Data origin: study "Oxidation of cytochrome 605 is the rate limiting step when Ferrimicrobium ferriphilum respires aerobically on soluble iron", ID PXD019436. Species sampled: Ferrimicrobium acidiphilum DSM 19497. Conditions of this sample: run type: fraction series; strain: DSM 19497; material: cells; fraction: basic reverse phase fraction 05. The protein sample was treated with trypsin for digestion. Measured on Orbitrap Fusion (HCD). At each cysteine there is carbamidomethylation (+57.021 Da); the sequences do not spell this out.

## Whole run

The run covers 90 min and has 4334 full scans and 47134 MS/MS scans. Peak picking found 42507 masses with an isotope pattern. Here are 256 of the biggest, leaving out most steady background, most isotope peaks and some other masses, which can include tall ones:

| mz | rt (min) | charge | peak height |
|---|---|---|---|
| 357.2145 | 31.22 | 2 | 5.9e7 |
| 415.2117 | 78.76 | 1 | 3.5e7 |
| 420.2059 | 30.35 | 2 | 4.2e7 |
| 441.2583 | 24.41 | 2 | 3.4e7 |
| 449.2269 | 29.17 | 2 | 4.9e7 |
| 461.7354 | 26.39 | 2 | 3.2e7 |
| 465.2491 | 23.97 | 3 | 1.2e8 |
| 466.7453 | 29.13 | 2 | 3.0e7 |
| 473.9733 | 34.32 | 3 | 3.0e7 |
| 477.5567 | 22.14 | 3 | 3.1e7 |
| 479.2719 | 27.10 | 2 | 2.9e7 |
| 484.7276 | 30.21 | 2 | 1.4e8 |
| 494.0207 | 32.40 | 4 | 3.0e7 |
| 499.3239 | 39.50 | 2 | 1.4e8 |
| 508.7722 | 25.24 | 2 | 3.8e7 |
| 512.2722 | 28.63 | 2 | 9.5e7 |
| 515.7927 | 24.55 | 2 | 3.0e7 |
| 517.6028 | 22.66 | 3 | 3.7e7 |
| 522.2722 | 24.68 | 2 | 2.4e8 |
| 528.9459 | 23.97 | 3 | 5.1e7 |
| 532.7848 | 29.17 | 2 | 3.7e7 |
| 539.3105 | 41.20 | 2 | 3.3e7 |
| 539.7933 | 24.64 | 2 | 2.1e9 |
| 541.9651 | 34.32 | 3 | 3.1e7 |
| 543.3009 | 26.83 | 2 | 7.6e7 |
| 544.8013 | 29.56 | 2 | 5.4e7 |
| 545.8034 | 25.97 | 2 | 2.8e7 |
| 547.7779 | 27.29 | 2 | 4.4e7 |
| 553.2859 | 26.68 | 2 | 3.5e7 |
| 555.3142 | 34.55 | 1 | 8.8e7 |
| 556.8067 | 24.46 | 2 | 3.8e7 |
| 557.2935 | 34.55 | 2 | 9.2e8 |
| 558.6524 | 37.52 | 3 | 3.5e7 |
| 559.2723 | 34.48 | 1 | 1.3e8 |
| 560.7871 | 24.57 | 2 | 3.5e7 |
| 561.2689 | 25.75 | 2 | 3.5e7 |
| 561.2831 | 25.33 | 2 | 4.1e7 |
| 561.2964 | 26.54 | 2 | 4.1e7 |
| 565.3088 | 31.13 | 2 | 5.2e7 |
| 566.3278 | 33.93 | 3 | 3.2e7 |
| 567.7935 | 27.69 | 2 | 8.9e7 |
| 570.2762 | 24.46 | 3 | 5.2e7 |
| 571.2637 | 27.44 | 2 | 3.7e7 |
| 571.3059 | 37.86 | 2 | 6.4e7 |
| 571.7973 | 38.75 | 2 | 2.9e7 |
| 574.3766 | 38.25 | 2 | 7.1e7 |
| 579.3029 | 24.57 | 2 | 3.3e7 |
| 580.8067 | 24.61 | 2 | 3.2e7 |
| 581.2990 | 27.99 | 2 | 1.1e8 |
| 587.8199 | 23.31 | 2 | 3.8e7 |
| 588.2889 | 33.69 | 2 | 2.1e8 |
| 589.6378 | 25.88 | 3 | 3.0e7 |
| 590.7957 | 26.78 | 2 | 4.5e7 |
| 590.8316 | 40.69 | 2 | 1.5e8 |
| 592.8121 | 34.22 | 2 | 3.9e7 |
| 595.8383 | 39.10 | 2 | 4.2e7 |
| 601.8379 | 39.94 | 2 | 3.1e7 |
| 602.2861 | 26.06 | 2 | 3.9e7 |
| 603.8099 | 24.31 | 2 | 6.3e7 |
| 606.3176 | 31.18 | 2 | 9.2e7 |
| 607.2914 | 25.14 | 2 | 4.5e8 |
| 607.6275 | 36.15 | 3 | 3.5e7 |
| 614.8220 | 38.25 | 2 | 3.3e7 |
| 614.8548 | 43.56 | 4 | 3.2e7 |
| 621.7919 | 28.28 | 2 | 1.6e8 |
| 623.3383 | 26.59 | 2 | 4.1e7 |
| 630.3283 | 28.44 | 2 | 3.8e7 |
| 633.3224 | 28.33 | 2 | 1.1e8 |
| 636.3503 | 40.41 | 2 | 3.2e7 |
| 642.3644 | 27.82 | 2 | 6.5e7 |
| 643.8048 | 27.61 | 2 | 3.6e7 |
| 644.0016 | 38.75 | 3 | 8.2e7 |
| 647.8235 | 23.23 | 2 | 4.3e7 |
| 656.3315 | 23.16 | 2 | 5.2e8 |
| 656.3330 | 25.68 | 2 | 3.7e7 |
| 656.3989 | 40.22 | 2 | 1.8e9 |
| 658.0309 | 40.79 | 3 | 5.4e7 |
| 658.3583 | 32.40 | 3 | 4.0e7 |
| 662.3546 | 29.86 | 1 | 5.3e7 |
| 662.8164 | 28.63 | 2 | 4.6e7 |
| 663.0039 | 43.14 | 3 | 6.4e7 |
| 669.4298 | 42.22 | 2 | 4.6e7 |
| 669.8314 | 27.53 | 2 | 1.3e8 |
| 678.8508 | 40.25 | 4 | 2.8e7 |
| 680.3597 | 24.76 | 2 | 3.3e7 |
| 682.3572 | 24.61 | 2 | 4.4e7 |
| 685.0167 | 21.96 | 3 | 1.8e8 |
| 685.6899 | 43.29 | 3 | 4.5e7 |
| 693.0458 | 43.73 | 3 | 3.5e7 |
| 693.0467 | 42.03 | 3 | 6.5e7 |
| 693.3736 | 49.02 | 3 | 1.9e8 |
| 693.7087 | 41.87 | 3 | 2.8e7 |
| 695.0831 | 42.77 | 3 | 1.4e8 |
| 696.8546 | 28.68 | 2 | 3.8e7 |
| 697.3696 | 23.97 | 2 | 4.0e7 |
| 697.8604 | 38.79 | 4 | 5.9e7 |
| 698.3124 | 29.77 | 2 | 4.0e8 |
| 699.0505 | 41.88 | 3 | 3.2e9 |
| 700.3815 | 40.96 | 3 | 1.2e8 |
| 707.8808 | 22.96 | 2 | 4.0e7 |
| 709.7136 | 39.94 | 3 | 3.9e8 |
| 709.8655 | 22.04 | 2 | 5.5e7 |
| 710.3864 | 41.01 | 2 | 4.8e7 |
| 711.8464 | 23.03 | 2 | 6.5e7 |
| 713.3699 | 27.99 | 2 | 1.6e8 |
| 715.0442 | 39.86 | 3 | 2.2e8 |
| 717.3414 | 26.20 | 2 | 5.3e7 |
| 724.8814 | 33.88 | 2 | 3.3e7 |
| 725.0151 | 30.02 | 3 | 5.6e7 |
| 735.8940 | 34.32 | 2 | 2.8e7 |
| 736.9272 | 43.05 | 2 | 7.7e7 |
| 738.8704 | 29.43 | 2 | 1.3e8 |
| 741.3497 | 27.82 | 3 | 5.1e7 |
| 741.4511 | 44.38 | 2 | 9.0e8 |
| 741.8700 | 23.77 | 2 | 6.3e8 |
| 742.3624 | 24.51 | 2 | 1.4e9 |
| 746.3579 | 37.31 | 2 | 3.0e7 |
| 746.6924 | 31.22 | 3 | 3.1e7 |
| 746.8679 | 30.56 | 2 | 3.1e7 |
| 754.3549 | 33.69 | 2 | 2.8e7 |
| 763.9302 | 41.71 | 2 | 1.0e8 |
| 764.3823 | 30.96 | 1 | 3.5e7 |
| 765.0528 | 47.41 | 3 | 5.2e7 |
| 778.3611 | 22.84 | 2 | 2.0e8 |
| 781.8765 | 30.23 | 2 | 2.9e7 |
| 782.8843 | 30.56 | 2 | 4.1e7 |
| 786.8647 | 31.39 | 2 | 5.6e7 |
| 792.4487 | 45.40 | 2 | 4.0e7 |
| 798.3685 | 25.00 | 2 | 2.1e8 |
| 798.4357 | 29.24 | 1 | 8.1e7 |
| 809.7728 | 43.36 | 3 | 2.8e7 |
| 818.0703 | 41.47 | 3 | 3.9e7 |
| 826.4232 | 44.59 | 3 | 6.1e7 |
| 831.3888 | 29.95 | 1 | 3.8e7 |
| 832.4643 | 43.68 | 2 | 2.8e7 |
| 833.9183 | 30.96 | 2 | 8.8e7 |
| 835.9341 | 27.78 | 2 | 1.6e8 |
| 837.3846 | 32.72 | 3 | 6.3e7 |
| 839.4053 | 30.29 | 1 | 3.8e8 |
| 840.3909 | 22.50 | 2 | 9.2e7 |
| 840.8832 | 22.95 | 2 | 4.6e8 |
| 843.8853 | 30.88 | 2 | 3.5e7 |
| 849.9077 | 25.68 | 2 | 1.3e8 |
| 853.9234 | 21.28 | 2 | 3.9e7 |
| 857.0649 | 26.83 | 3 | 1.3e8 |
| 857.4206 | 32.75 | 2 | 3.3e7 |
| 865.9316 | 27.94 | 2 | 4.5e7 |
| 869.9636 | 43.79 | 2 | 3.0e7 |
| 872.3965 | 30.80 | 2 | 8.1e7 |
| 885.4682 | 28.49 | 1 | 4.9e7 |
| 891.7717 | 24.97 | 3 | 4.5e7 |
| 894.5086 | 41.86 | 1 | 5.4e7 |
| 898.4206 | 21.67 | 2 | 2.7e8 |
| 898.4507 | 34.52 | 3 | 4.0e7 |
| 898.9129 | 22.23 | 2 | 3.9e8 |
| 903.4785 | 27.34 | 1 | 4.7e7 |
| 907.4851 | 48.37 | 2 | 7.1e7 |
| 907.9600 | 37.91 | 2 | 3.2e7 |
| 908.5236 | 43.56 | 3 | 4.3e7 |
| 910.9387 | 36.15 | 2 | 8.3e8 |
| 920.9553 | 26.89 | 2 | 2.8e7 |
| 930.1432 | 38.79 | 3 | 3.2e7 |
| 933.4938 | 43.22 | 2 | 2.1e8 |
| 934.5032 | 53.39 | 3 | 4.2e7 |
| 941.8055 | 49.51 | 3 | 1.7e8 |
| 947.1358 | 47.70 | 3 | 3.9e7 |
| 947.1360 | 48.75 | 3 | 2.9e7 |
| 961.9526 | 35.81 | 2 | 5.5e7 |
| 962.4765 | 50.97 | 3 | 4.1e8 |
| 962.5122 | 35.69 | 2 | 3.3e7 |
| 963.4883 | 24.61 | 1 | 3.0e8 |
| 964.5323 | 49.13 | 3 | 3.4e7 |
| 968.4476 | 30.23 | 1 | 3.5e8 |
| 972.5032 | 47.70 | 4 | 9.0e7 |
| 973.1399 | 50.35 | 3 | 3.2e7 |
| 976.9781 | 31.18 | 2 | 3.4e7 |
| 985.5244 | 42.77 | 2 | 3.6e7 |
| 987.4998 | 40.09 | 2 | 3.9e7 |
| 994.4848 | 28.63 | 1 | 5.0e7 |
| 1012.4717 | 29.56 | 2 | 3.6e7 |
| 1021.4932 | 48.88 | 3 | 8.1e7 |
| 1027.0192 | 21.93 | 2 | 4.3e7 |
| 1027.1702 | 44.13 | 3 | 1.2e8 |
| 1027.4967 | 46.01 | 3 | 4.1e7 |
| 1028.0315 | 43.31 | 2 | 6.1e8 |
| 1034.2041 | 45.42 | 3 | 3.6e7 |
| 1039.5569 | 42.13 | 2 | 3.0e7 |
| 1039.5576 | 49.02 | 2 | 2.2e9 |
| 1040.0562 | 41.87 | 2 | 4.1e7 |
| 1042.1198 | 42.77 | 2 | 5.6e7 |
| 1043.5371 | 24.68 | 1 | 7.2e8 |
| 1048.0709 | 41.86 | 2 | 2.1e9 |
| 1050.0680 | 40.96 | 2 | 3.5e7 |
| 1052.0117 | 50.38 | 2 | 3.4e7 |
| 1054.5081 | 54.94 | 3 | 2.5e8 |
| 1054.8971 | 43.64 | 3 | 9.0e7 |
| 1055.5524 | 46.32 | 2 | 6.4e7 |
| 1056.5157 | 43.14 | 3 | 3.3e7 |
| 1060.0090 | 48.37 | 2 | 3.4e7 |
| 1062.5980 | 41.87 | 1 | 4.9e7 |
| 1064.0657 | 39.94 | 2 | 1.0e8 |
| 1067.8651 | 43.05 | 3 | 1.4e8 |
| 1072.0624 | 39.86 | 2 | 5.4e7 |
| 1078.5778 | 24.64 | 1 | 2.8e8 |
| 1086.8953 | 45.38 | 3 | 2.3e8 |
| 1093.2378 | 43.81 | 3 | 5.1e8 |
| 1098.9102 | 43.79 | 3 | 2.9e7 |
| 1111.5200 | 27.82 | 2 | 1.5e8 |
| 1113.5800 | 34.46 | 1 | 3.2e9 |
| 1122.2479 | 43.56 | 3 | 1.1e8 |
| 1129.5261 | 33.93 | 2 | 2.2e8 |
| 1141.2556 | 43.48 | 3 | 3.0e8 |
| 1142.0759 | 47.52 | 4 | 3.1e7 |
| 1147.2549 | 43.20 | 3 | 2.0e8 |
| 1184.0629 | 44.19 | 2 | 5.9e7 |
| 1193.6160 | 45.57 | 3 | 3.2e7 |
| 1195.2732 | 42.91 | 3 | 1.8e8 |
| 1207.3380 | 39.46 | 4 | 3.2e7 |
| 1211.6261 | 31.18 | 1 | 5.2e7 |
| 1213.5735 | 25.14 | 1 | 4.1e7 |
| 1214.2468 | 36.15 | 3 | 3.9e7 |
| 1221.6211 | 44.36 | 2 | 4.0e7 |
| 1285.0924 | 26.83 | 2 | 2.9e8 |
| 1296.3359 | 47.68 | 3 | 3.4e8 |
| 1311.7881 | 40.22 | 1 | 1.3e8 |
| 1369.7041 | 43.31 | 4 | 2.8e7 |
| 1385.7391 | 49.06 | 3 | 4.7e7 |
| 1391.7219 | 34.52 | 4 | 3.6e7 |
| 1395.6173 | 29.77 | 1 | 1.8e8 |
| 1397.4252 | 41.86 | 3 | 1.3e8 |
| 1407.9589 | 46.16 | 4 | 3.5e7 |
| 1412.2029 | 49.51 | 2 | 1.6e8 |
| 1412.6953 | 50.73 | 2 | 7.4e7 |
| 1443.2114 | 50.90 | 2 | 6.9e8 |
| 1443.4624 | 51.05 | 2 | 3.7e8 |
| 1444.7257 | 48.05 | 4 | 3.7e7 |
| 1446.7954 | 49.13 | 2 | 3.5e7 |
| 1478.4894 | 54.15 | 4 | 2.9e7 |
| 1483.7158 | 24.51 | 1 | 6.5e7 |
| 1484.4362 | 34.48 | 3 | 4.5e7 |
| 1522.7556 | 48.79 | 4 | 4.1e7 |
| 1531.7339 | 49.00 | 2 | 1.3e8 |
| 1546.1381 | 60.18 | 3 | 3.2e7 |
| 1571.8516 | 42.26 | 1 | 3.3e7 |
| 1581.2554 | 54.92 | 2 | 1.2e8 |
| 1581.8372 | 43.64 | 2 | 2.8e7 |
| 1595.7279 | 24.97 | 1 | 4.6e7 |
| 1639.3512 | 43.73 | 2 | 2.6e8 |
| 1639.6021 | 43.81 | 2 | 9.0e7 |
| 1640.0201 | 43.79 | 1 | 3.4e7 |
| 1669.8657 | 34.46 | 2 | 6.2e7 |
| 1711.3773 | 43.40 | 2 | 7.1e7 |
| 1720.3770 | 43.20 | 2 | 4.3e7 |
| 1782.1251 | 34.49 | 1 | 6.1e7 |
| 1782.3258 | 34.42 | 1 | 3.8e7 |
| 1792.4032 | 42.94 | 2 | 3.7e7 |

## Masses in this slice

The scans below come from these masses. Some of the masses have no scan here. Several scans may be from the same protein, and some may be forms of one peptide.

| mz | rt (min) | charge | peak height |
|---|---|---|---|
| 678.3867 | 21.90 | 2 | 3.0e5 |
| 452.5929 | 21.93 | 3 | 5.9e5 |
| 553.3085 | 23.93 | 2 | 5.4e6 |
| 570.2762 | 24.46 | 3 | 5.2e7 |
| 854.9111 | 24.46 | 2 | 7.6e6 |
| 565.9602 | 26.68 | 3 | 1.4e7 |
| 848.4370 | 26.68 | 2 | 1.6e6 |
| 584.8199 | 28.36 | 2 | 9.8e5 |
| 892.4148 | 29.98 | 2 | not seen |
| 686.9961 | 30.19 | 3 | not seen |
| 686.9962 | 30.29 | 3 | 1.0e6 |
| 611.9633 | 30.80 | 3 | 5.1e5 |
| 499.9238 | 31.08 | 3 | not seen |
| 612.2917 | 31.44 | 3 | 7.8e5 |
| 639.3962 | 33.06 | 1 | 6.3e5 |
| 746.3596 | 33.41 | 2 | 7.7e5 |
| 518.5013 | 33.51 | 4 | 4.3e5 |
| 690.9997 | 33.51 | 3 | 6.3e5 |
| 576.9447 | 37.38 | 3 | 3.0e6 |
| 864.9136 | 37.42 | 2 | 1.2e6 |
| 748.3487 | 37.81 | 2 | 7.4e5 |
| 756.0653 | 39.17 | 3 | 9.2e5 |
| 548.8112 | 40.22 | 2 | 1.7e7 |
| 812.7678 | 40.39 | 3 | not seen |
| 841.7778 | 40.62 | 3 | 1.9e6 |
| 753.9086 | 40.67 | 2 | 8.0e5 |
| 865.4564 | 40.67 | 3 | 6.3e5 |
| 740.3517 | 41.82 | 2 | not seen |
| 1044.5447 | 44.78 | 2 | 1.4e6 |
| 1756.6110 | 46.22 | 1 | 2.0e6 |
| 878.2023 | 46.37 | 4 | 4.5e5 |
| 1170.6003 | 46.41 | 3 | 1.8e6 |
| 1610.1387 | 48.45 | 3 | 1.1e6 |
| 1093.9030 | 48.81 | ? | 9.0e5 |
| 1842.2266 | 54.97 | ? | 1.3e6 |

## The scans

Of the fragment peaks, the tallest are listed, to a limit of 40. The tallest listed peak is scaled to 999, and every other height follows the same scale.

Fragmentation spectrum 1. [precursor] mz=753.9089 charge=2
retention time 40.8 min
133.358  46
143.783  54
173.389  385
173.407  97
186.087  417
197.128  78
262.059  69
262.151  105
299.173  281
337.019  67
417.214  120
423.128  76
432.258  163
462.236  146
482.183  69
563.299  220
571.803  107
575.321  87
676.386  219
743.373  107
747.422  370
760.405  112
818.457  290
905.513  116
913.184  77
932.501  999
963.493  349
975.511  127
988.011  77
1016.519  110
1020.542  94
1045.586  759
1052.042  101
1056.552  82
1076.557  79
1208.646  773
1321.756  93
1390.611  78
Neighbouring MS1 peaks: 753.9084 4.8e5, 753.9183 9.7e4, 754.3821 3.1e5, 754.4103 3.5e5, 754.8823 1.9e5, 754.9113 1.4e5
Labelled peaks: 186.087 [b2], 262.151 [y2], 299.173 [b3], 432.258 [y4], 462.236 [b4], 563.299 [y5], 575.321 [b5], 676.386 [y6], 743.373 [b7-17], 747.422 [y7], 760.405 [b7], 818.457 [y8], 932.501 [y9], 1045.586 [y10], 1208.646 [y11]
Top candidate: ANIYLNAALMGLSR (confident)
Protein: Teichoic acids export ATP-binding protein TagH (tagH, A0A0D8FVE7)

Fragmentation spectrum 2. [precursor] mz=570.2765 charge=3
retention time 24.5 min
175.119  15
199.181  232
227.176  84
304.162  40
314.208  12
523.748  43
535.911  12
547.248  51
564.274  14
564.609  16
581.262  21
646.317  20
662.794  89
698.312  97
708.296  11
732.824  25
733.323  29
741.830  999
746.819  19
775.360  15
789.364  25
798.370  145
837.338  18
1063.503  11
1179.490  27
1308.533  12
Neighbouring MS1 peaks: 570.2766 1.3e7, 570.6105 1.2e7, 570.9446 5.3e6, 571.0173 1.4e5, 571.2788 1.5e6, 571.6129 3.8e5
Labelled peaks: 175.119 [y1], 199.181 [a2], 227.176 [b2], 304.162 [y2], 314.208 [b3], 523.748 [y9^2+], 547.248 [y5], 564.274 [p-18^3+], 564.609 [p-18^3+ 13C], 581.262 [y10^2+], 646.317 [y6], 662.794 [y11^2+], 698.312 [y12^2+], 732.824 [y13-18^2+], 733.323 [y13-18^2+ 13C], 741.830 [y13^2+], 775.360 [y7], 789.364 [y14-18^2+], 798.370 [y14^2+], 1063.503 [b9]
Top candidate: LLSAYDRDEVGGEER (confident)
Protein: Glycine--tRNA ligase (glyQS, A0A0D8FUN0)

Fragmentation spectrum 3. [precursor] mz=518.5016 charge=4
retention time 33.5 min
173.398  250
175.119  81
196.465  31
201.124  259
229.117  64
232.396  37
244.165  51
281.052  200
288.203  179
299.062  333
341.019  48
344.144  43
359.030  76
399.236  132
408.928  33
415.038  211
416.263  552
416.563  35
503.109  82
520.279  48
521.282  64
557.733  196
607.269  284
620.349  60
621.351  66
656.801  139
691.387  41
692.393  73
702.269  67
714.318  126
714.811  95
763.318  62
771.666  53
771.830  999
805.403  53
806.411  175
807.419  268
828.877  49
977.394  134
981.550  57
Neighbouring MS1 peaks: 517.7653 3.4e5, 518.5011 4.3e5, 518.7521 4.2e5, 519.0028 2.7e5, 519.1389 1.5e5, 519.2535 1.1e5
Labelled peaks: 175.119 [y1], 201.124 [int DI-28], 229.117 [int DI], 288.203 [y2], 344.144 [int DDI], 399.236 [y3-17], 416.263 [y3], 557.733 [b9^2+], 607.269 [b10^2+], 656.801 [b11^2+], 702.269 [b6], 714.318 [b12^2+], 763.318 [b13-17^2+], 771.830 [b13^2+], 977.394 [b8]
Top candidate: GQ[+0.9840]RDDEFQHVVDDIQLR (probable)
Protein: HTH-type transcriptional regulator EthR (ethR, A0A0D8FSX9)

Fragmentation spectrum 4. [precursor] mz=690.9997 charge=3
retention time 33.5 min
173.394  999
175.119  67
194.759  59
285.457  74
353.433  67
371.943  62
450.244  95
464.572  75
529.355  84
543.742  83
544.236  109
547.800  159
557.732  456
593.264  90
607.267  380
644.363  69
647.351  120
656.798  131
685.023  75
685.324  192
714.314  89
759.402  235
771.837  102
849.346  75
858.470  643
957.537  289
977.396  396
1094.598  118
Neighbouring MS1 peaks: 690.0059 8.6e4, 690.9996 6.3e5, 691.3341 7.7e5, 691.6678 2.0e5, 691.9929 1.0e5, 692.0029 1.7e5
Same neutral mass as scan 3, in a different charge state and at about the same time. The peaks in common include that scan's b8, b9^2+, b10^2+, b11^2+, b12^2+, b13^2+ and y1.
Labelled peaks: 175.119 [y1], 547.800 [y9^2+], 557.732 [b9^2+], 607.267 [b10^2+], 656.798 [b11^2+], 685.324 [p-17^3+], 714.314 [b12^2+], 759.402 [y6], 771.837 [b13^2+], 849.346 [b7], 858.470 [y7], 957.537 [y8], 977.396 [b8], 1094.598 [y9]
Top candidate: GQ[+0.9840]RDDEFQHVVDDIQLR (likely); else GQRDDEFQ[+0.9840]HVVDDIQLR (unlikely)
Too few site-determining ions to place the modification firmly.
Protein: HTH-type transcriptional regulator EthR (ethR, A0A0D8FSX9)

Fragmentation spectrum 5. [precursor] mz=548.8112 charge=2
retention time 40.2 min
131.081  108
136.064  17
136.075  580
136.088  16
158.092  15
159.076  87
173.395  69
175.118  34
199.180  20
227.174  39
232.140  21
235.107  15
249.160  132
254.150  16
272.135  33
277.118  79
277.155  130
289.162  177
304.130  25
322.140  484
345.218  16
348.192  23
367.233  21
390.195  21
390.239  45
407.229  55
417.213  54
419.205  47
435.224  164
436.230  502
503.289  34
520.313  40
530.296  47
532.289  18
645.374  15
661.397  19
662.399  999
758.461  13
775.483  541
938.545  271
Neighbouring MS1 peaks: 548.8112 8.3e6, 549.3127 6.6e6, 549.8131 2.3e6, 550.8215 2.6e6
Labelled peaks: 131.081 [a2], 136.075 [imm Y], 158.092 [y1-17], 159.076 [b2], 175.118 [y1], 199.180 [int LL-28], 227.174 [int LL], 232.140 [y2], 235.107 [int AY], 249.160 [int YL-28], 272.135 [y3-17], 277.155 [int YL], 289.162 [y3], 304.130 [b3-18], 322.140 [b3], 348.192 [int AYL], 390.239 [int YLL], 407.229 [a4], 417.213 [b4-18], 419.205 [y4-17], 435.224 [b4], 436.230 [y4], 530.296 [b5-18], 532.289 [y5-17], 645.374 [y6-17], 661.397 [b6], 662.399 [y6], 758.461 [y7-17], 775.483 [y7], 938.545 [y8]
Top candidate: SAYLLLFGGR (confident)
Protein: HTH-type transcriptional regulator EthR (ethR, A0A0D8FSX9)

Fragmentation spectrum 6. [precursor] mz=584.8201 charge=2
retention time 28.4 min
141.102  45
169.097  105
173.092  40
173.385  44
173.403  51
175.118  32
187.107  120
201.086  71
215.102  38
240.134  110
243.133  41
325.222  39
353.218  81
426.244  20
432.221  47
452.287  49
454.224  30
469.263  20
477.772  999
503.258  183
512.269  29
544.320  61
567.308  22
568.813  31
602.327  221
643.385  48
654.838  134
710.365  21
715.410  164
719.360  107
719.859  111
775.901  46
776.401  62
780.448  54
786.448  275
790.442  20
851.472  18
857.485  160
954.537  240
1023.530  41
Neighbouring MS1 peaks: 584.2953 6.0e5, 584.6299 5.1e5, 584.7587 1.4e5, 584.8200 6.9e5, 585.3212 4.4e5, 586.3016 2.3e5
Labelled peaks: 141.102 [int PA-28], 169.097 [int PA], 175.118 [y1], 187.107 [a2], 215.102 [b2], 240.134 [int PAA], 353.218 [int PAAL], 432.221 [y3], 452.287 [int PAALV], 454.224 [b5], 469.263 [y9-17^2+], 477.772 [y9^2+], 503.258 [y4], 567.308 [b6], 602.327 [y5], 715.410 [y6], 786.448 [y7], 857.485 [y8], 954.537 [y9]
Top candidate: DVPAALVAQER (confident)
Protein: Elongation factor Ts (tsf, A0A0D8FVW0)

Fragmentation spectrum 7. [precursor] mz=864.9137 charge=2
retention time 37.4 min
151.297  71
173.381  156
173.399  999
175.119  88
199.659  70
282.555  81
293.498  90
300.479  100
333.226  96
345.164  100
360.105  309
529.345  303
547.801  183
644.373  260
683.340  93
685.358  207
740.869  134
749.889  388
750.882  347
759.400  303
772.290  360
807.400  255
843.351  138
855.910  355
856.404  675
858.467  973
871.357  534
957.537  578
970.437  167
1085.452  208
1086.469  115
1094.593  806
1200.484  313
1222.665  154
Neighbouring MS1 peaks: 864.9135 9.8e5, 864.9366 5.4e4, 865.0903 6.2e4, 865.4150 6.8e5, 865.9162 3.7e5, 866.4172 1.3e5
Labelled peaks: 175.119 [y1], 360.105 [b3], 529.345 [y4], 547.801 [y9^2+], 644.373 [y5], 685.358 [y11^2+], 749.889 [y12^2+], 759.400 [y6], 772.290 [b6], 807.400 [y13^2+], 855.910 [p-18^2+], 856.404 [p-17^2+], 858.467 [y7], 871.357 [b7], 957.537 [y8], 970.437 [b8], 1085.452 [b9], 1094.593 [y9], 1200.484 [b10], 1222.665 [y10]
Top candidate: DDEFQHVVDDIQLR (confident)
Protein: HTH-type transcriptional regulator EthR (ethR, A0A0D8FSX9)

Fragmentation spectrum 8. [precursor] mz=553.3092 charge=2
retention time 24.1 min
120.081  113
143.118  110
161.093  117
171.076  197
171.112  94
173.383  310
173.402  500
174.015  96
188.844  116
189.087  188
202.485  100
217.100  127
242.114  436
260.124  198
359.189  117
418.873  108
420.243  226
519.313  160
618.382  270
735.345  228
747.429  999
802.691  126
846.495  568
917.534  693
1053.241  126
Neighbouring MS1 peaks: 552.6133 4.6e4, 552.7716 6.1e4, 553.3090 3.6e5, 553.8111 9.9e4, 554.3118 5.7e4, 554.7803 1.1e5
Labelled peaks: 143.118 [int AV-28], 161.093 [a2], 171.076 [b2-18], 171.112 [int AV], 189.087 [b2], 242.114 [b3-18], 260.124 [b3], 359.189 [b4], 420.243 [y4], 519.313 [y5], 618.382 [y6], 747.429 [y7], 846.495 [y8], 917.534 [y9]
Top candidate: STAVEVVSVSK (confident)
Protein: Teichoic acids export ATP-binding protein TagH (tagH, A0A0D8FVE7)

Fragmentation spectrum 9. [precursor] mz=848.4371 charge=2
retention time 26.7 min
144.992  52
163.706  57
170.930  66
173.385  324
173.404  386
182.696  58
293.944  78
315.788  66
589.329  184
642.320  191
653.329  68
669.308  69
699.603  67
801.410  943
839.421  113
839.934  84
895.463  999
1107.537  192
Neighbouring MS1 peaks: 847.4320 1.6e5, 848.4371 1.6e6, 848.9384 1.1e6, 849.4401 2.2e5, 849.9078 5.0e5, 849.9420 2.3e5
Labelled peaks: 589.329 [y5], 642.320 [y11^2+], 801.410 [y7], 895.463 [b8], 1107.537 [b10]
Top candidate: ALLDRNPDPDEATIR (possible)
Protein: Carbon monoxide dehydrogenase small chain (cutS, A0A0D8FW06), if the peptide is right

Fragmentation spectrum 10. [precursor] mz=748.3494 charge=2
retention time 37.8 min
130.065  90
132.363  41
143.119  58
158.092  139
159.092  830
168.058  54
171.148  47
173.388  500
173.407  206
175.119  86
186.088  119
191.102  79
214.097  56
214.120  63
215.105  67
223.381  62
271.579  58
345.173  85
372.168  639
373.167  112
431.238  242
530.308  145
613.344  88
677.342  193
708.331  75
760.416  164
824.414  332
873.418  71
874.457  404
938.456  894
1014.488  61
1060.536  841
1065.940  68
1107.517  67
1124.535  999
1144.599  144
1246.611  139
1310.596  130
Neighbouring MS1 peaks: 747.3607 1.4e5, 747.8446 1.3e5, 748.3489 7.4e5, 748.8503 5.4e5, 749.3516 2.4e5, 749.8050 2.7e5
Labelled peaks: 158.092 [a2], 159.092 [imm W], 175.119 [y1], 186.088 [b2], 345.173 [int WW-28], 372.168 [b3], 373.167 [int WW], 431.238 [y3], 530.308 [y4], 613.344 [y5-64], 677.342 [y5], 760.416 [y6-64], 824.414 [y6], 874.457 [y7-64], 938.456 [y7], 1060.536 [y8-64], 1107.517 [y8-17], 1124.535 [y8], 1246.611 [y9-64]
Top candidate: NAWWNFM[+15.9949]VQQR (confident)
Protein: Glycine--tRNA ligase (glyQS, A0A0D8FUN0)

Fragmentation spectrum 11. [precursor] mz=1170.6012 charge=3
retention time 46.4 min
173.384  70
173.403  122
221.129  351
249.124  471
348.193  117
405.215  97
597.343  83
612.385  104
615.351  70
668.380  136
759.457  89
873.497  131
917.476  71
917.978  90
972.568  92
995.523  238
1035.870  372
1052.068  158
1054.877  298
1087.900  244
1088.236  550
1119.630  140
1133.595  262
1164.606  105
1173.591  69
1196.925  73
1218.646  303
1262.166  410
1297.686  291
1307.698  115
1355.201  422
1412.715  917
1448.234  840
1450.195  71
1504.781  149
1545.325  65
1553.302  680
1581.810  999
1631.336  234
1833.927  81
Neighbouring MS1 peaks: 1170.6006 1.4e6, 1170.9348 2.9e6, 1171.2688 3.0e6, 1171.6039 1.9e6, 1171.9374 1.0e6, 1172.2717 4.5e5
Labelled peaks: 221.129 [a2], 249.124 [b2], 348.193 [b3], 405.215 [b4], 597.343 [b6-18], 612.385 [y5], 615.351 [b6], 668.380 [b7-18], 759.457 [y6], 873.497 [y7], 917.476 [y16^2+], 917.978 [y16^2+ 13C], 972.568 [y8], 995.523 [y17^2+], 1052.068 [y18^2+], 1054.877 [y29^3+], 1087.900 [y30^3+], 1088.236 [y30^3+ 13C], 1119.630 [y9], 1133.595 [y19^2+], 1164.606 [p-18^3+], 1173.591 [b12], 1218.646 [y21^2+], 1262.166 [y22^2+], 1297.686 [y23^2+], 1307.698 [y11], 1355.201 [y24^2+], 1412.715 [y25^2+], 1448.234 [y26^2+], 1504.781 [y27^2+], 1553.302 [y28^2+], 1581.810 [y29^2+], 1631.336 [y30^2+], 1833.927 [y16]
Top candidate: TFVGPLADDASVAYLRPETAQGMFVNFPLVQR (confident)
Protein: Glycine--tRNA ligase (glyQS, A0A0D8FUN0)

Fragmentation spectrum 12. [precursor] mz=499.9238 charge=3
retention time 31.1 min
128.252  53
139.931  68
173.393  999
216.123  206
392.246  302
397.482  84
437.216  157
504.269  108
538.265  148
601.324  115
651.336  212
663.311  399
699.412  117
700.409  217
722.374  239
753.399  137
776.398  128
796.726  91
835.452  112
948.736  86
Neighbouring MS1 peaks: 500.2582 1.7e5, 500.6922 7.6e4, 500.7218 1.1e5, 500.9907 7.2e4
Labelled peaks: 437.216 [b4], 504.269 [y4], 651.336 [y5], 663.311 [b6], 722.374 [y6], 776.398 [b7], 835.452 [y7]
Top candidate: IHAN[+0.9840]PELAFEEVK (probable)
Protein: Peptidase M20 domain-containing protein 2 (abgB, A0A0D8FY09)

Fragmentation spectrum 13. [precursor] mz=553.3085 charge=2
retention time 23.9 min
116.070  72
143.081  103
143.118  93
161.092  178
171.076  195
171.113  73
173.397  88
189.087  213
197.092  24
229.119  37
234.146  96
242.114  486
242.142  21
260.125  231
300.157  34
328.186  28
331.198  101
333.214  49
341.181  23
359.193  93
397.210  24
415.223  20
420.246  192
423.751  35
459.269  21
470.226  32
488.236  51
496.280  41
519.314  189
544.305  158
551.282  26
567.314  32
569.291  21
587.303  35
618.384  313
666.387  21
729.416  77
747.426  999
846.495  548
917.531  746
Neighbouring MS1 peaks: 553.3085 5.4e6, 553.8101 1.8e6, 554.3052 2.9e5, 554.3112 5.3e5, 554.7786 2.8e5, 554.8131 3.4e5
The same precursor as scan 8 and at about the same time. Shared peaks include scan 8's b3, b4, y4, y5, y6, y7, y8 and y9.
Labelled peaks: 143.118 [int AV-28], 161.092 [a2], 171.076 [b2-18], 171.113 [int AV], 189.087 [b2], 229.119 [int VE], 234.146 [y2], 242.114 [b3-18], 260.125 [b3], 300.157 [int AVE], 328.186 [int VEV], 331.198 [a4], 333.214 [y3], 341.181 [b4-18], 359.193 [b4], 415.223 [int EVVS], 420.246 [y4], 423.751 [y8^2+], 459.269 [y9^2+], 470.226 [b5-18], 488.236 [b5], 519.314 [y5], 544.305 [p-18^2+], 569.291 [b6-18], 587.303 [b6], 618.384 [y6], 729.416 [y7-18], 747.426 [y7], 846.495 [y8], 917.531 [y9]
Top candidate: STAVEVVSVSK (confident)
Protein: Teichoic acids export ATP-binding protein TagH (tagH, A0A0D8FVE7)

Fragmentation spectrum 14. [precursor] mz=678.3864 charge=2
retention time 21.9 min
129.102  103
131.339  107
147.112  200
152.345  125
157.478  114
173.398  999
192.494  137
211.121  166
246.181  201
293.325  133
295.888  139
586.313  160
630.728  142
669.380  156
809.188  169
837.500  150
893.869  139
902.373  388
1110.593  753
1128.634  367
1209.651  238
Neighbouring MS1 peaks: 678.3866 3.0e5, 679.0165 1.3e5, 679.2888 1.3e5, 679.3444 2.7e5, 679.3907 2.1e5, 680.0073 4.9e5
Labelled peaks: 129.102 [y1-18], 147.112 [y1], 211.121 [b2-17], 246.181 [y2], 669.380 [p-18^2+], 1110.593 [b11], 1128.634 [y11], 1209.651 [b12]
Top candidate: ARPVLAQASSEVK (probable)
Protein: Transport permease protein (FEAC_26420, A0A0D8FRM3)

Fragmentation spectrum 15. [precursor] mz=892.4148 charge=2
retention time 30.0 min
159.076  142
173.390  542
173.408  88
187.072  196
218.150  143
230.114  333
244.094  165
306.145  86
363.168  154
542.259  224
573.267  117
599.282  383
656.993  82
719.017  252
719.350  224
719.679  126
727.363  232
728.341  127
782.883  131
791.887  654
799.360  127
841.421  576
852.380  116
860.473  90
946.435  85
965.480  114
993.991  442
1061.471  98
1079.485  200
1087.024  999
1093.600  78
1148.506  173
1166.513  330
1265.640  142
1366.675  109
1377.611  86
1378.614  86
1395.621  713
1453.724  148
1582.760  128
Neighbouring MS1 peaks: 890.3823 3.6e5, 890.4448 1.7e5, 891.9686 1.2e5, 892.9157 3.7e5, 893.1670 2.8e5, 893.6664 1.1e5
Labelled peaks: no ion series assigned
Top candidate: no peptide assigned

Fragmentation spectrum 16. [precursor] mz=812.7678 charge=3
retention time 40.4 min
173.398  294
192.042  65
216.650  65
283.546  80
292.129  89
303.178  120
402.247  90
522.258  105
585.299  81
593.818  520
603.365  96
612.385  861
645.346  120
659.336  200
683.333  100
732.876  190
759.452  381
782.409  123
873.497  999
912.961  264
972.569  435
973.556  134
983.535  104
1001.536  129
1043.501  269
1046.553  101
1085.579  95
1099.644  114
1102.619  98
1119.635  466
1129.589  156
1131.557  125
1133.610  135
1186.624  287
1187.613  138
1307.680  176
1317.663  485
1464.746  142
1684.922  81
Compared with scan 11, the neutral mass is about 1073.50 Da lighter. The peaks in common include that scan's y5, y6, y7, y8, y9, y11 and y19^2+.
Labelled peaks: 303.178 [y2], 402.247 [y3], 585.299 [b11-17^2+], 593.818 [b11^2+], 603.365 [b5], 612.385 [y5], 659.336 [b12^2+], 732.876 [b13^2+], 759.452 [y6], 782.409 [b14^2+], 873.497 [y7], 912.961 [b16^2+], 972.569 [y8], 973.556 [a9], 983.535 [b9-18], 1001.536 [b9], 1102.619 [y9-17], 1119.635 [y9], 1129.589 [b10], 1133.610 [y19^2+], 1186.624 [b11], 1307.680 [y11], 1317.663 [b12], 1464.746 [b13]
Top candidate: VAYLRPETAQGMFVNFPLVQR (confident)
Protein: Glycine--tRNA ligase (glyQS, A0A0D8FUN0)

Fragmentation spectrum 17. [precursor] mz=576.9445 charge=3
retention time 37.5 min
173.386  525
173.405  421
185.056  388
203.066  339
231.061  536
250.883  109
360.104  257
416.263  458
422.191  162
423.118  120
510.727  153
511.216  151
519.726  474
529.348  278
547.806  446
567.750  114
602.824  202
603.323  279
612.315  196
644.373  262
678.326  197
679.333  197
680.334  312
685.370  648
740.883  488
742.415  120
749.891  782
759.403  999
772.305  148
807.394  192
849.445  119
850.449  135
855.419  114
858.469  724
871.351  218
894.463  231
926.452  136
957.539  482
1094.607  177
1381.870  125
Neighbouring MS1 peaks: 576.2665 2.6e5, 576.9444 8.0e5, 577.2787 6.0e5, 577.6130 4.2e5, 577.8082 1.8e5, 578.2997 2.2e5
Same neutral mass as scan 7, in a different charge state and at about the same time. Shared peaks include that scan's y6, y7, y8, y9, y9^2+, y11^2+, y12^2+ and y13^2+.
Labelled peaks: 203.066 [a2], 231.061 [b2], 360.104 [b3], 416.263 [y3], 529.348 [y4], 547.806 [y9^2+], 602.824 [y10-18^2+], 603.323 [y10-17^2+], 644.373 [y5], 685.370 [y11^2+], 740.883 [y12-18^2+], 749.891 [y12^2+], 759.403 [y6], 772.305 [b6], 807.394 [y13^2+], 858.469 [y7], 871.351 [b7], 957.539 [y8], 1094.607 [y9]
Top candidate: DDEFQHVVDDIQLR (confident)
Protein: HTH-type transcriptional regulator EthR (ethR, A0A0D8FSX9)

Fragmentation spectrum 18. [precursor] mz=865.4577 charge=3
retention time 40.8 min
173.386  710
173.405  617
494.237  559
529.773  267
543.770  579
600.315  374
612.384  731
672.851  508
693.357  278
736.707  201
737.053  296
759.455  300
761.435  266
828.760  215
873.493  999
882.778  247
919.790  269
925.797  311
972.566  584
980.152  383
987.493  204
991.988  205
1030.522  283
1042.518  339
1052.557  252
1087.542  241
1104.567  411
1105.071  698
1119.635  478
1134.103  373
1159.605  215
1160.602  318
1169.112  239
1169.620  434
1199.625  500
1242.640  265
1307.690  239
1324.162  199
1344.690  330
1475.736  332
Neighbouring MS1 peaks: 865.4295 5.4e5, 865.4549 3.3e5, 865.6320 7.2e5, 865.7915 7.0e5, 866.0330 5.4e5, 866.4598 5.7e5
Compared with scan 16, the neutral mass is about 158.07 Da heavier. Shared peaks include scan 16's y5, y6, y7, y8, y9 and y11. Shifted by that mass, divided by the ion's charge: scan 16's b5 to 761.435 (b7 here), b9 to 1159.605 (b11 here), b11 to 1344.690 (b13 here), b11^2+ to 672.851 (b13^2+ here), b12 to 1475.736 (b14 here).
Labelled peaks: 612.384 [y5], 672.851 [b13^2+], 759.455 [y6], 761.435 [b7], 873.493 [y7], 972.566 [y8], 991.988 [b18^2+], 1119.635 [y9], 1159.605 [b11], 1160.602 [y20-17^2+], 1169.112 [y20^2+], 1169.620 [y20^2+ 13C], 1307.690 [y11], 1344.690 [b13], 1475.736 [b14]
Top candidate: ASVAYLRPETAQGMFVNFPLVQR (probable)
Protein: Glycine--tRNA ligase (glyQS, A0A0D8FUN0)

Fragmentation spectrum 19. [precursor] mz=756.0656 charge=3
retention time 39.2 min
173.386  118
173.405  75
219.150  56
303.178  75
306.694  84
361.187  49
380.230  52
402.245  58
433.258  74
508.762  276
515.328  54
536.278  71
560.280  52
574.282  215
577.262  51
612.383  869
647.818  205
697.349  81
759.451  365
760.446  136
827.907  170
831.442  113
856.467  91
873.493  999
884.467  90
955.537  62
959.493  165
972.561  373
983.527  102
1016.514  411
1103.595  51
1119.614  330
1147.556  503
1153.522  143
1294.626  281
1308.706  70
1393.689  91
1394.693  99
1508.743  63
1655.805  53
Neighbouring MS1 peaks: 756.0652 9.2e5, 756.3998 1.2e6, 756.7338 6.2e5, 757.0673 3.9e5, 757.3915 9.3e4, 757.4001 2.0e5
Relative to scan 16, the neutral mass is about 170.11 Da lighter. Recurring here: that scan's y2, y3, y5, y6, y7 and y8. Shifted by that mass, divided by the ion's charge: scan 16's b5 to 433.258 (b3 here), b9 to 831.442 (b7 here), b10 to 959.493 (b8 here), b11 to 1016.514 (b9 here), b11^2+ to 508.762 (b9^2+ here).
Labelled peaks: 303.178 [y2], 306.694 [y5^2+], 361.187 [int FVN], 380.230 [y6^2+], 402.245 [y3], 433.258 [b3], 508.762 [b9^2+], 515.328 [y4], 574.282 [b10^2+], 612.383 [y5], 647.818 [b11^2+], 697.349 [b12^2+], 759.451 [y6], 827.907 [b14^2+], 831.442 [b7], 856.467 [y7-17], 873.493 [y7], 955.537 [y8-17], 959.493 [b8], 972.561 [y8], 1016.514 [b9], 1147.556 [b10], 1294.626 [b11], 1393.689 [b12], 1394.693 [b12 13C]
Top candidate: YLRPETAQGMFVNFPLVQR (confident)
Protein: Glycine--tRNA ligase (glyQS, A0A0D8FUN0)

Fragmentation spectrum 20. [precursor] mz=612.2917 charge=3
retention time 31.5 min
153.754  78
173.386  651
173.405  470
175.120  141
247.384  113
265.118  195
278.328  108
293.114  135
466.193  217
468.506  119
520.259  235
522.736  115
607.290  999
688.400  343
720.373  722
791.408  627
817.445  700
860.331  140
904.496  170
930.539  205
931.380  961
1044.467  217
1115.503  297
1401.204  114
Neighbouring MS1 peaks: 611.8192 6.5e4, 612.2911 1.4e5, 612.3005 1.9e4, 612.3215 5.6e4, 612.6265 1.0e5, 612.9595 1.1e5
Labelled peaks: 175.120 [y1], 466.193 [b9^2+], 520.259 [y4], 522.736 [b10^2+], 607.290 [y5], 720.373 [y6], 791.408 [y7], 904.496 [y8], 931.380 [b9], 1044.467 [b10], 1115.503 [b11]
Top candidate: ADREN[+0.9840]SEGAIALSMVDR (likely)
Protein: Elongation factor Ts (tsf, A0A0D8FVW0), if the peptide is right

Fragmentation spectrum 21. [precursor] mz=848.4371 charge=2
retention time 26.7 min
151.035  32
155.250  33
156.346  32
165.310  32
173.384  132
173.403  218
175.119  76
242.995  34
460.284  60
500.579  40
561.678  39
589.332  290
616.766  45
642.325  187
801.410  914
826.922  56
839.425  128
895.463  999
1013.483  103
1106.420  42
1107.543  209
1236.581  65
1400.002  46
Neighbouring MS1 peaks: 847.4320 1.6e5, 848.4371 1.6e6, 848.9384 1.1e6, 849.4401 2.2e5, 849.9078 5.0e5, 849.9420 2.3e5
Labelled peaks: 175.119 [y1], 460.284 [y4], 589.332 [y5], 642.325 [y11^2+], 801.410 [y7], 839.425 [p-18^2+], 895.463 [b8], 1013.483 [y9], 1107.543 [b10], 1236.581 [b11]
Top candidate: ALLDRNPDPDEATIR (probable)
Protein: Carbon monoxide dehydrogenase small chain (cutS, A0A0D8FW06)

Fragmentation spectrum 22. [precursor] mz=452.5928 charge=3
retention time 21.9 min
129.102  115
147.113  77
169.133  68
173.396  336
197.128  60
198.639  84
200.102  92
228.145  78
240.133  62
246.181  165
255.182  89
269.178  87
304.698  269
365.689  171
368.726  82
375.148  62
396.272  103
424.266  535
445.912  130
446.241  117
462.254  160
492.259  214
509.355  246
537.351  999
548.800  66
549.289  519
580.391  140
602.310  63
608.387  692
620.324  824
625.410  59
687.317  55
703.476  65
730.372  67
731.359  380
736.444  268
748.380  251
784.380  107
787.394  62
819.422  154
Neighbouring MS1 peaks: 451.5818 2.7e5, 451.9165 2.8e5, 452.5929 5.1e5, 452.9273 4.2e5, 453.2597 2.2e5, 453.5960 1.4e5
Labelled peaks: 129.102 [y1-18], 147.113 [y1], 169.133 [int PV-28], 197.128 [int PV], 200.102 [int AQ], 228.145 [b2], 246.181 [y2], 269.178 [b5^2+], 304.698 [b6^2+], 365.689 [y7-18^2+], 368.726 [b7^2+], 375.148 [int ASSE], 396.272 [a4], 424.266 [b4], 462.254 [y4], 509.355 [a5], 537.351 [b5], 549.289 [y5], 580.391 [a6], 602.310 [y6-18], 608.387 [b6], 620.324 [y6], 730.372 [y7-18], 731.359 [y7-17], 736.444 [b7], 748.380 [y7], 819.422 [y8]
Top candidate: ARPVLAQASSEVK (confident)
Protein: Transport permease protein (FEAC_26420, A0A0D8FRM3)

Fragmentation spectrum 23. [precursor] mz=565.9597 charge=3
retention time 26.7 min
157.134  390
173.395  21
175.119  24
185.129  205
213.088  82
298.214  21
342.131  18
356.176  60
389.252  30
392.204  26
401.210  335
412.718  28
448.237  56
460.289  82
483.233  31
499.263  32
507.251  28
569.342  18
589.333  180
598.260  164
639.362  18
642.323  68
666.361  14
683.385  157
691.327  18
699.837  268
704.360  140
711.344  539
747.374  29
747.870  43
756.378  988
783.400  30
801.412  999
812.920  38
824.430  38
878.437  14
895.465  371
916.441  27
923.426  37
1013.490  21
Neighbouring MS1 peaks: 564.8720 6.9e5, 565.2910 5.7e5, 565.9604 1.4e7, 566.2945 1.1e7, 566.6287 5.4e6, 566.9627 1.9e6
The same neutral mass as scan 21, at another charge and at about the same time. Shared peaks include scan 21's b8, y1, y4, y5, y7, y9 and y11^2+.
Labelled peaks: 157.134 [a2], 175.119 [y1], 185.129 [b2], 213.088 [int PD], 298.214 [b3], 342.131 [int PDE], 389.252 [y3], 392.204 [y7-18^2+], 401.210 [y7^2+], 448.237 [b8^2+], 460.289 [y4], 483.233 [int DRNP], 499.263 [int LDRN], 507.251 [y9^2+], 569.342 [b5], 589.333 [y5], 642.323 [y11^2+], 666.361 [b6-17], 683.385 [b6], 691.327 [y12-17^2+], 699.837 [y12^2+], 704.360 [y6], 747.374 [y13-18^2+], 747.870 [y13-17^2+], 756.378 [y13^2+], 783.400 [y7-18], 801.412 [y7], 812.920 [y14^2+], 878.437 [b8-17], 895.465 [b8], 916.441 [y8], 1013.490 [y9]
Top candidate: ALLDRNPDPDEATIR (confident)
Protein: Carbon monoxide dehydrogenase small chain (cutS, A0A0D8FW06)

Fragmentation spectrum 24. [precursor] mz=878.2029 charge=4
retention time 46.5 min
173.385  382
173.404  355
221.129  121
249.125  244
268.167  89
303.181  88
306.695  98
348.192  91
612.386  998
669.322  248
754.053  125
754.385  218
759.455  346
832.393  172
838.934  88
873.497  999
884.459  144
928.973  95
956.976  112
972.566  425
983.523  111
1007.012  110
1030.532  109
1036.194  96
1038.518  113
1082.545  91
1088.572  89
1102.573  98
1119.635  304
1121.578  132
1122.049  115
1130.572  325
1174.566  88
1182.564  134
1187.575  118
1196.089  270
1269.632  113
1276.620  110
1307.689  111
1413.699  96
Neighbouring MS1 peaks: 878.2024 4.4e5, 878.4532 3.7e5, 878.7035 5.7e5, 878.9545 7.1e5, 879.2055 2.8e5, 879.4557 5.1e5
Same neutral mass as scan 11, at another charge and at about the same time. The peaks in common include that scan's b2, b3, y5, y6, y7, y8, y9 and y11.
Labelled peaks: 221.129 [a2], 249.125 [b2], 268.167 [int GPL], 303.181 [y2], 306.695 [y5^2+], 348.192 [b3], 612.386 [y5], 759.455 [y6], 838.934 [b16^2+], 873.497 [y7], 972.566 [y8], 1119.635 [y9], 1122.049 [b22-17^2+], 1130.572 [b22^2+], 1187.575 [b23-17^2+], 1196.089 [b23^2+], 1269.632 [b24^2+], 1307.689 [y11]
Top candidate: TFVGPLADDASVAYLRPETAQGMFVNFPLVQR (probable)
Protein: Glycine--tRNA ligase (glyQS, A0A0D8FUN0)

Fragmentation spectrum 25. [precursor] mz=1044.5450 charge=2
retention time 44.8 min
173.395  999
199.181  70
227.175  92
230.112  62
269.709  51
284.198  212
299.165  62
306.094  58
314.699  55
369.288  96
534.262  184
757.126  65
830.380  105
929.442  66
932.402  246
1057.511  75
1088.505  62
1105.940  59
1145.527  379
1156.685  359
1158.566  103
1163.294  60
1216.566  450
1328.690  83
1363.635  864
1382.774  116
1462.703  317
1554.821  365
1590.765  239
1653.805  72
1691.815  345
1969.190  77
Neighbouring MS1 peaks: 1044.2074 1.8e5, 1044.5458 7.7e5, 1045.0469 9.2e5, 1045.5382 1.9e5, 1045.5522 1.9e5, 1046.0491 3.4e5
Labelled peaks: 199.181 [a2], 227.175 [b2], 230.112 [int TQ], 284.198 [b3], 534.262 [y5], 932.402 [y9], 1088.505 [y10], 1145.527 [y11], 1156.685 [b11], 1216.566 [y12], 1363.635 [y13], 1382.774 [b13], 1462.703 [y14], 1554.821 [b15], 1590.765 [y15], 1691.815 [y16]
Top candidate: LLGLTQVFAGRPEGDPMSSL (confident)
Protein: SCP-2 sterol transfer family protein (FEAC_06180, A0A0D8FW49)

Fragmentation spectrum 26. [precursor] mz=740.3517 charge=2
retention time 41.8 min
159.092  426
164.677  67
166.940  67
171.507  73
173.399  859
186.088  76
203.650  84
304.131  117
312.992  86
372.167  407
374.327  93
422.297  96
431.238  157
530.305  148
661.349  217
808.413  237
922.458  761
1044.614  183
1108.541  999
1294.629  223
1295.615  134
Relative to scan 10, this peptide measures about 16.00 Da lighter. Recurring here: that scan's b2, b3, y3 and y4. Moved by the same mass: scan 10's y5 to 661.349, y6 to 808.413, y7 to 922.458, y8 to 1108.541.
Labelled peaks: 159.092 [imm W], 186.088 [b2], 372.167 [b3], 431.238 [y3], 530.305 [y4], 661.349 [y5], 808.413 [y6], 922.458 [y7], 1108.541 [y8], 1294.629 [y9]
Top candidate: NAWWNFMVQQR (confident)
Protein: Glycine--tRNA ligase (glyQS, A0A0D8FUN0)

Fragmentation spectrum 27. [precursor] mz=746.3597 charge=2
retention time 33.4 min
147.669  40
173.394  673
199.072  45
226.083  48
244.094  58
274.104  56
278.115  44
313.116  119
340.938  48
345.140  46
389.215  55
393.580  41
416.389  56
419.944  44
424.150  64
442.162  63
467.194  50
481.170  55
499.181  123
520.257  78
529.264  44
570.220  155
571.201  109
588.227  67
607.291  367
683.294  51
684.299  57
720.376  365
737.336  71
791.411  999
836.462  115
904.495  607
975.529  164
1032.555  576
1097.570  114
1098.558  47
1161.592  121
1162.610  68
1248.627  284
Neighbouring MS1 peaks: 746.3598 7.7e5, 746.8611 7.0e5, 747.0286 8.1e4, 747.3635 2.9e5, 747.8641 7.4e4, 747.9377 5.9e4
Labelled peaks: 226.083 [b2-18], 244.094 [b2], 274.104 [int SEG], 313.116 [b3-18], 345.140 [int SEGA], 389.215 [y3], 442.162 [b4-18], 499.181 [b5-18], 520.257 [y4], 570.220 [b6-18], 571.201 [b6-17], 588.227 [b6], 607.291 [y5], 683.294 [b7-18], 720.376 [y6], 791.411 [y7], 904.495 [y8], 975.529 [y9], 1032.555 [y10], 1161.592 [y11], 1248.627 [y12]
Top candidate: ENSEGAIALSMVDR (confident)
Protein: Elongation factor Ts (tsf, A0A0D8FVW0)

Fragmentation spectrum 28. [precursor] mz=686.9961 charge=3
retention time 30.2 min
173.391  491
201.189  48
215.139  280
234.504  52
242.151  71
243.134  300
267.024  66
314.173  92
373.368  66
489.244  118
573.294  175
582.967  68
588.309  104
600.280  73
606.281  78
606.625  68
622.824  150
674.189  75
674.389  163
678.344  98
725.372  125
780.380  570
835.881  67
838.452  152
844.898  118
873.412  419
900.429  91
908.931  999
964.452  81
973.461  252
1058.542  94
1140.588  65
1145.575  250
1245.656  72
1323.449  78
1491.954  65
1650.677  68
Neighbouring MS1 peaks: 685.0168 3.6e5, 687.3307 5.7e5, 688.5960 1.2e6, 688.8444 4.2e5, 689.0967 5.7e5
Labelled peaks: 215.139 [a2], 243.134 [b2], 314.173 [b3], 489.244 [y4], 573.294 [y10^2+], 588.309 [y5], 622.824 [y11^2+], 678.344 [y12-18^2+], 725.372 [y6], 780.380 [y14^2+], 838.452 [y7], 844.898 [y15^2+], 873.412 [y16^2+], 900.429 [y17-17^2+], 908.931 [y17^2+], 964.452 [y18-18^2+], 973.461 [y18^2+], 1058.542 [y9], 1145.575 [y10]
Top candidate: LQ[+0.9840]AGEGEEVSGYLHVQADR (confident)
Protein: Elongation factor Ts (tsf, A0A0D8FVW0)

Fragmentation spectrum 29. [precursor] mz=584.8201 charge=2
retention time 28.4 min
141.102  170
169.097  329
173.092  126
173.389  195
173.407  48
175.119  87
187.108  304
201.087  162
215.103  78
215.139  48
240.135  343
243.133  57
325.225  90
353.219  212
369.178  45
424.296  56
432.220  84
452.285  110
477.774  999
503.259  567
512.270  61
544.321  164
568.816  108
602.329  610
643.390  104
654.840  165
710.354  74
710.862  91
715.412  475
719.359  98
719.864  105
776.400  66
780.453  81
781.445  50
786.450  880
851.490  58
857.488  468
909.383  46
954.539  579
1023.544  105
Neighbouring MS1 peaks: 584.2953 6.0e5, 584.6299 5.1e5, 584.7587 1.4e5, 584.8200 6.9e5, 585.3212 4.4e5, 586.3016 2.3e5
Same precursor as scan 6 and at about the same time. Recurring here: scan 6's y3, y4, y5, y6, y7, y8, y9 and y9^2+.
Labelled peaks: 141.102 [int PA-28], 169.097 [int PA], 175.119 [y1], 187.108 [a2], 215.103 [b2], 240.135 [int PAA], 353.219 [int PAAL], 432.220 [y3], 452.285 [int PAALV], 477.774 [y9^2+], 503.259 [y4], 602.329 [y5], 715.412 [y6], 786.450 [y7], 857.488 [y8], 954.539 [y9]
Top candidate: DVPAALVAQER (confident)
Protein: Elongation factor Ts (tsf, A0A0D8FVW0)

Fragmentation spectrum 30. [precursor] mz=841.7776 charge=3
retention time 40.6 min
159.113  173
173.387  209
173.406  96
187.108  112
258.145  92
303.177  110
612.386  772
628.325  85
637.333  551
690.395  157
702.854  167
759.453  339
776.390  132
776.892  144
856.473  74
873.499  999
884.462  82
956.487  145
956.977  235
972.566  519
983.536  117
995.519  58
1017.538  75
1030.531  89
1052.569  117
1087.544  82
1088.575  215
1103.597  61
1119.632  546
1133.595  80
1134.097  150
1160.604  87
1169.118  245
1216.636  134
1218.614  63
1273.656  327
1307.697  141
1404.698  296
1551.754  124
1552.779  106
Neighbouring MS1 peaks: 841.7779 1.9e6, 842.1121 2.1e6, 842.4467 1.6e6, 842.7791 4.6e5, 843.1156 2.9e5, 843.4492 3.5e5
Relative to scan 18, this peptide measures about 71.04 Da lighter. Shared peaks include scan 18's y5, y6, y7, y8, y9, y11 and y20^2+. Moved by the same mass, divided by the ion's charge: scan 18's b7 to 690.395 (b6 here), b11 to 1088.575 (b10 here), b13 to 1273.656 (b12 here), b13^2+ to 637.333 (b12^2+ here), b14 to 1404.698 (b13 here).
Labelled peaks: 159.113 [a2], 187.108 [b2], 258.145 [b3], 303.177 [y2], 612.386 [y5], 628.325 [b12-18^2+], 637.333 [b12^2+], 690.395 [b6], 702.854 [b13^2+], 759.453 [y6], 776.390 [b14^2+], 776.892 [b14^2+ 13C], 856.473 [y7-17], 873.499 [y7], 956.487 [b17^2+], 972.566 [y8], 995.519 [y17^2+], 1017.538 [b9], 1088.575 [b10], 1119.632 [y9], 1133.595 [y19^2+], 1134.097 [y19^2+ 13C], 1160.604 [y20-17^2+], 1169.118 [y20^2+], 1216.636 [b11], 1273.656 [b12], 1307.697 [y11], 1404.698 [b13], 1551.754 [b14]
Top candidate: SVAYLRPETAQGMFVNFPLVQR (confident)
Protein: Glycine--tRNA ligase (glyQS, A0A0D8FUN0)

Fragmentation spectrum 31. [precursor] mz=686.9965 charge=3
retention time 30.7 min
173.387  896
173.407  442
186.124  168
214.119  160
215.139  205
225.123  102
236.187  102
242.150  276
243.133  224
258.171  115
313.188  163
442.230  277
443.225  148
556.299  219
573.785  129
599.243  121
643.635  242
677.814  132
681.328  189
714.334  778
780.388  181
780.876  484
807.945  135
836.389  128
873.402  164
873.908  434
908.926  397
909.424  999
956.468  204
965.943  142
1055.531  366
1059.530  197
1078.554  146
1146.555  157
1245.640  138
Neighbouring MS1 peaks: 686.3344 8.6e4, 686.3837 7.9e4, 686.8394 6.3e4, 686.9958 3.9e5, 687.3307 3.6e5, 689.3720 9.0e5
Labelled peaks: 225.123 [b2-17], 242.150 [b2], 313.188 [b3], 573.785 [y10^2+], 681.328 [p-17^3+], 780.876 [y14^2+], 836.389 [y15-18^2+], 873.908 [y16^2+], 909.424 [y17^2+], 1059.530 [y9], 1146.555 [y10], 1245.640 [y11]
Top candidate: LQAGEGEEVSGYLHVQ[+0.9840]ADR (likely)
Protein: Elongation factor Ts (tsf, A0A0D8FVW0), if the peptide is right

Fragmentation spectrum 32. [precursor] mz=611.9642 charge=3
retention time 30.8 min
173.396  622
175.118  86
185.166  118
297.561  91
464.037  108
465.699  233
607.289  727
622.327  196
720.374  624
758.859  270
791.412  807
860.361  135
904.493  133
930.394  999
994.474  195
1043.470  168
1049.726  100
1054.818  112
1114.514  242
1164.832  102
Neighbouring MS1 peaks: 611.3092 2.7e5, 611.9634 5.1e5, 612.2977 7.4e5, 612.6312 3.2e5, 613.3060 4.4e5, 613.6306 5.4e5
Relative to scan 27, the neutral mass is about 342.17 Da heavier. The peaks in common include scan 27's y5, y6, y7 and y8. Moved by the same mass: that scan's b6 to 930.394 (b9 here).
Labelled peaks: 175.118 [y1], 465.699 [b9^2+], 607.289 [y5], 720.374 [y6], 791.412 [y7], 904.493 [y8], 930.394 [b9], 1043.470 [b10], 1114.514 [b11]
Top candidate: ADRENSEGAIALSMVDR (probable)
Protein: Elongation factor Ts (tsf, A0A0D8FVW0)

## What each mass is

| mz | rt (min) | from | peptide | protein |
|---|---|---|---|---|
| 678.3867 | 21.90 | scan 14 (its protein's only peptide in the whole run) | ARPVLAQASSEVK | Transport permease protein (A0A0D8FRM3) (rests on one peptide) |
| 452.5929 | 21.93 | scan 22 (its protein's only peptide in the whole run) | ARPVLAQASSEVK | Transport permease protein (A0A0D8FRM3) (rests on one peptide) |
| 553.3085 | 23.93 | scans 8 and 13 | STAVEVVSVSK | tagH |
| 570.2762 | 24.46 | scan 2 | LLSAYDRDEVGGEER | glyQS |
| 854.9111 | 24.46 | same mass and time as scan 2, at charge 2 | LLSAYDRDEVGGEER | glyQS |
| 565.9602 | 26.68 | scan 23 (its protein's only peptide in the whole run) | ALLDRNPDPDEATIR | cutS (rests on one peptide) |
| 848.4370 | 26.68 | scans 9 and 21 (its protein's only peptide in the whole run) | ALLDRNPDPDEATIR | cutS (rests on one peptide) |
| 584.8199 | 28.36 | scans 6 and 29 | DVPAALVAQER | tsf |
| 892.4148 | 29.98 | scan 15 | not assigned | - |
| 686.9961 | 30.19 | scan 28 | LQ[+0.9840]AGEGEEVSGYLHVQADR | tsf |
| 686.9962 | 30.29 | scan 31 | LQAGEGEEVSGYLHVQ[+0.9840]ADR (uncertain) | tsf, if the peptide is right |
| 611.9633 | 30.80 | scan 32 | ADRENSEGAIALSMVDR | tsf |
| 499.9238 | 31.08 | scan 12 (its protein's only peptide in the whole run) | IHAN[+0.9840]PELAFEEVK | abgB (rests on one peptide) |
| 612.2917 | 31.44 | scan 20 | ADREN[+0.9840]SEGAIALSMVDR (uncertain) | tsf, if the peptide is right |
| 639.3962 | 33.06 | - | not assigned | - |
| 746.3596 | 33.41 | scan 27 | ENSEGAIALSMVDR | tsf |
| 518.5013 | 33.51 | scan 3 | GQ[+0.9840]RDDEFQHVVDDIQLR | ethR |
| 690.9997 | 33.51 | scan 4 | GQ[+0.9840]RDDEFQHVVDDIQLR (site uncertain) | ethR |
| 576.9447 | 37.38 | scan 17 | DDEFQHVVDDIQLR | ethR |
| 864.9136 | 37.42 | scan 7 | DDEFQHVVDDIQLR | ethR |
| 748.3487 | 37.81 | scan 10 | NAWWNFM[+15.9949]VQQR | glyQS |
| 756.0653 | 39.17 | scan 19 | YLRPETAQGMFVNFPLVQR | glyQS |
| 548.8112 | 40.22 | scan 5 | SAYLLLFGGR | ethR |
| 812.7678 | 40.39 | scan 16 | VAYLRPETAQGMFVNFPLVQR | glyQS |
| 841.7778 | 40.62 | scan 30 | SVAYLRPETAQGMFVNFPLVQR | glyQS |
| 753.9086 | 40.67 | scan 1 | ANIYLNAALMGLSR | tagH |
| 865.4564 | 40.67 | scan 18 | ASVAYLRPETAQGMFVNFPLVQR | glyQS |
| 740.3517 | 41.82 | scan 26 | NAWWNFMVQQR | glyQS |
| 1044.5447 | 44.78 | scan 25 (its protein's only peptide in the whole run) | LLGLTQVFAGRPEGDPMSSL | SCP-2 sterol transfer family protein (A0A0D8FW49) (rests on one peptide) |
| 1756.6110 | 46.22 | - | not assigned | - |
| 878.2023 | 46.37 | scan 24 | TFVGPLADDASVAYLRPETAQGMFVNFPLVQR | glyQS |
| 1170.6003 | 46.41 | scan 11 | TFVGPLADDASVAYLRPETAQGMFVNFPLVQR | glyQS |
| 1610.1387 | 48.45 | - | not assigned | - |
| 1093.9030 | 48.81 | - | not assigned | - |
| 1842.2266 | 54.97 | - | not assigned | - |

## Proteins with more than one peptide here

- Scans 1, 8 and 13: 2 peptides of Teichoic acids export ATP-binding protein TagH (tagH, A0A0D8FVE7). These scans cover residues 2-12 and 107-120 of its 409 residues.
- Scans 2, 10, 11, 16, 18, 19, 24, 26 and 30: 7 peptides of Glycine--tRNA ligase (glyQS, A0A0D8FUN0). These scans cover residues 49-59, 128-159 and 314-328 of its 444 residues.
- Scans 3, 4, 5, 7 and 17: 3 peptides of HTH-type transcriptional regulator EthR (ethR, A0A0D8FSX9). These scans cover residues 108-134 of its 207 residues.
- Scans 6, 27, 28, 29 and 32: 4 peptides of Elongation factor Ts (tsf, A0A0D8FVW0). These scans cover residues 53-69, 135-153 and 189-199 of its 265 residues. Scans 20 and 31 may belong here too.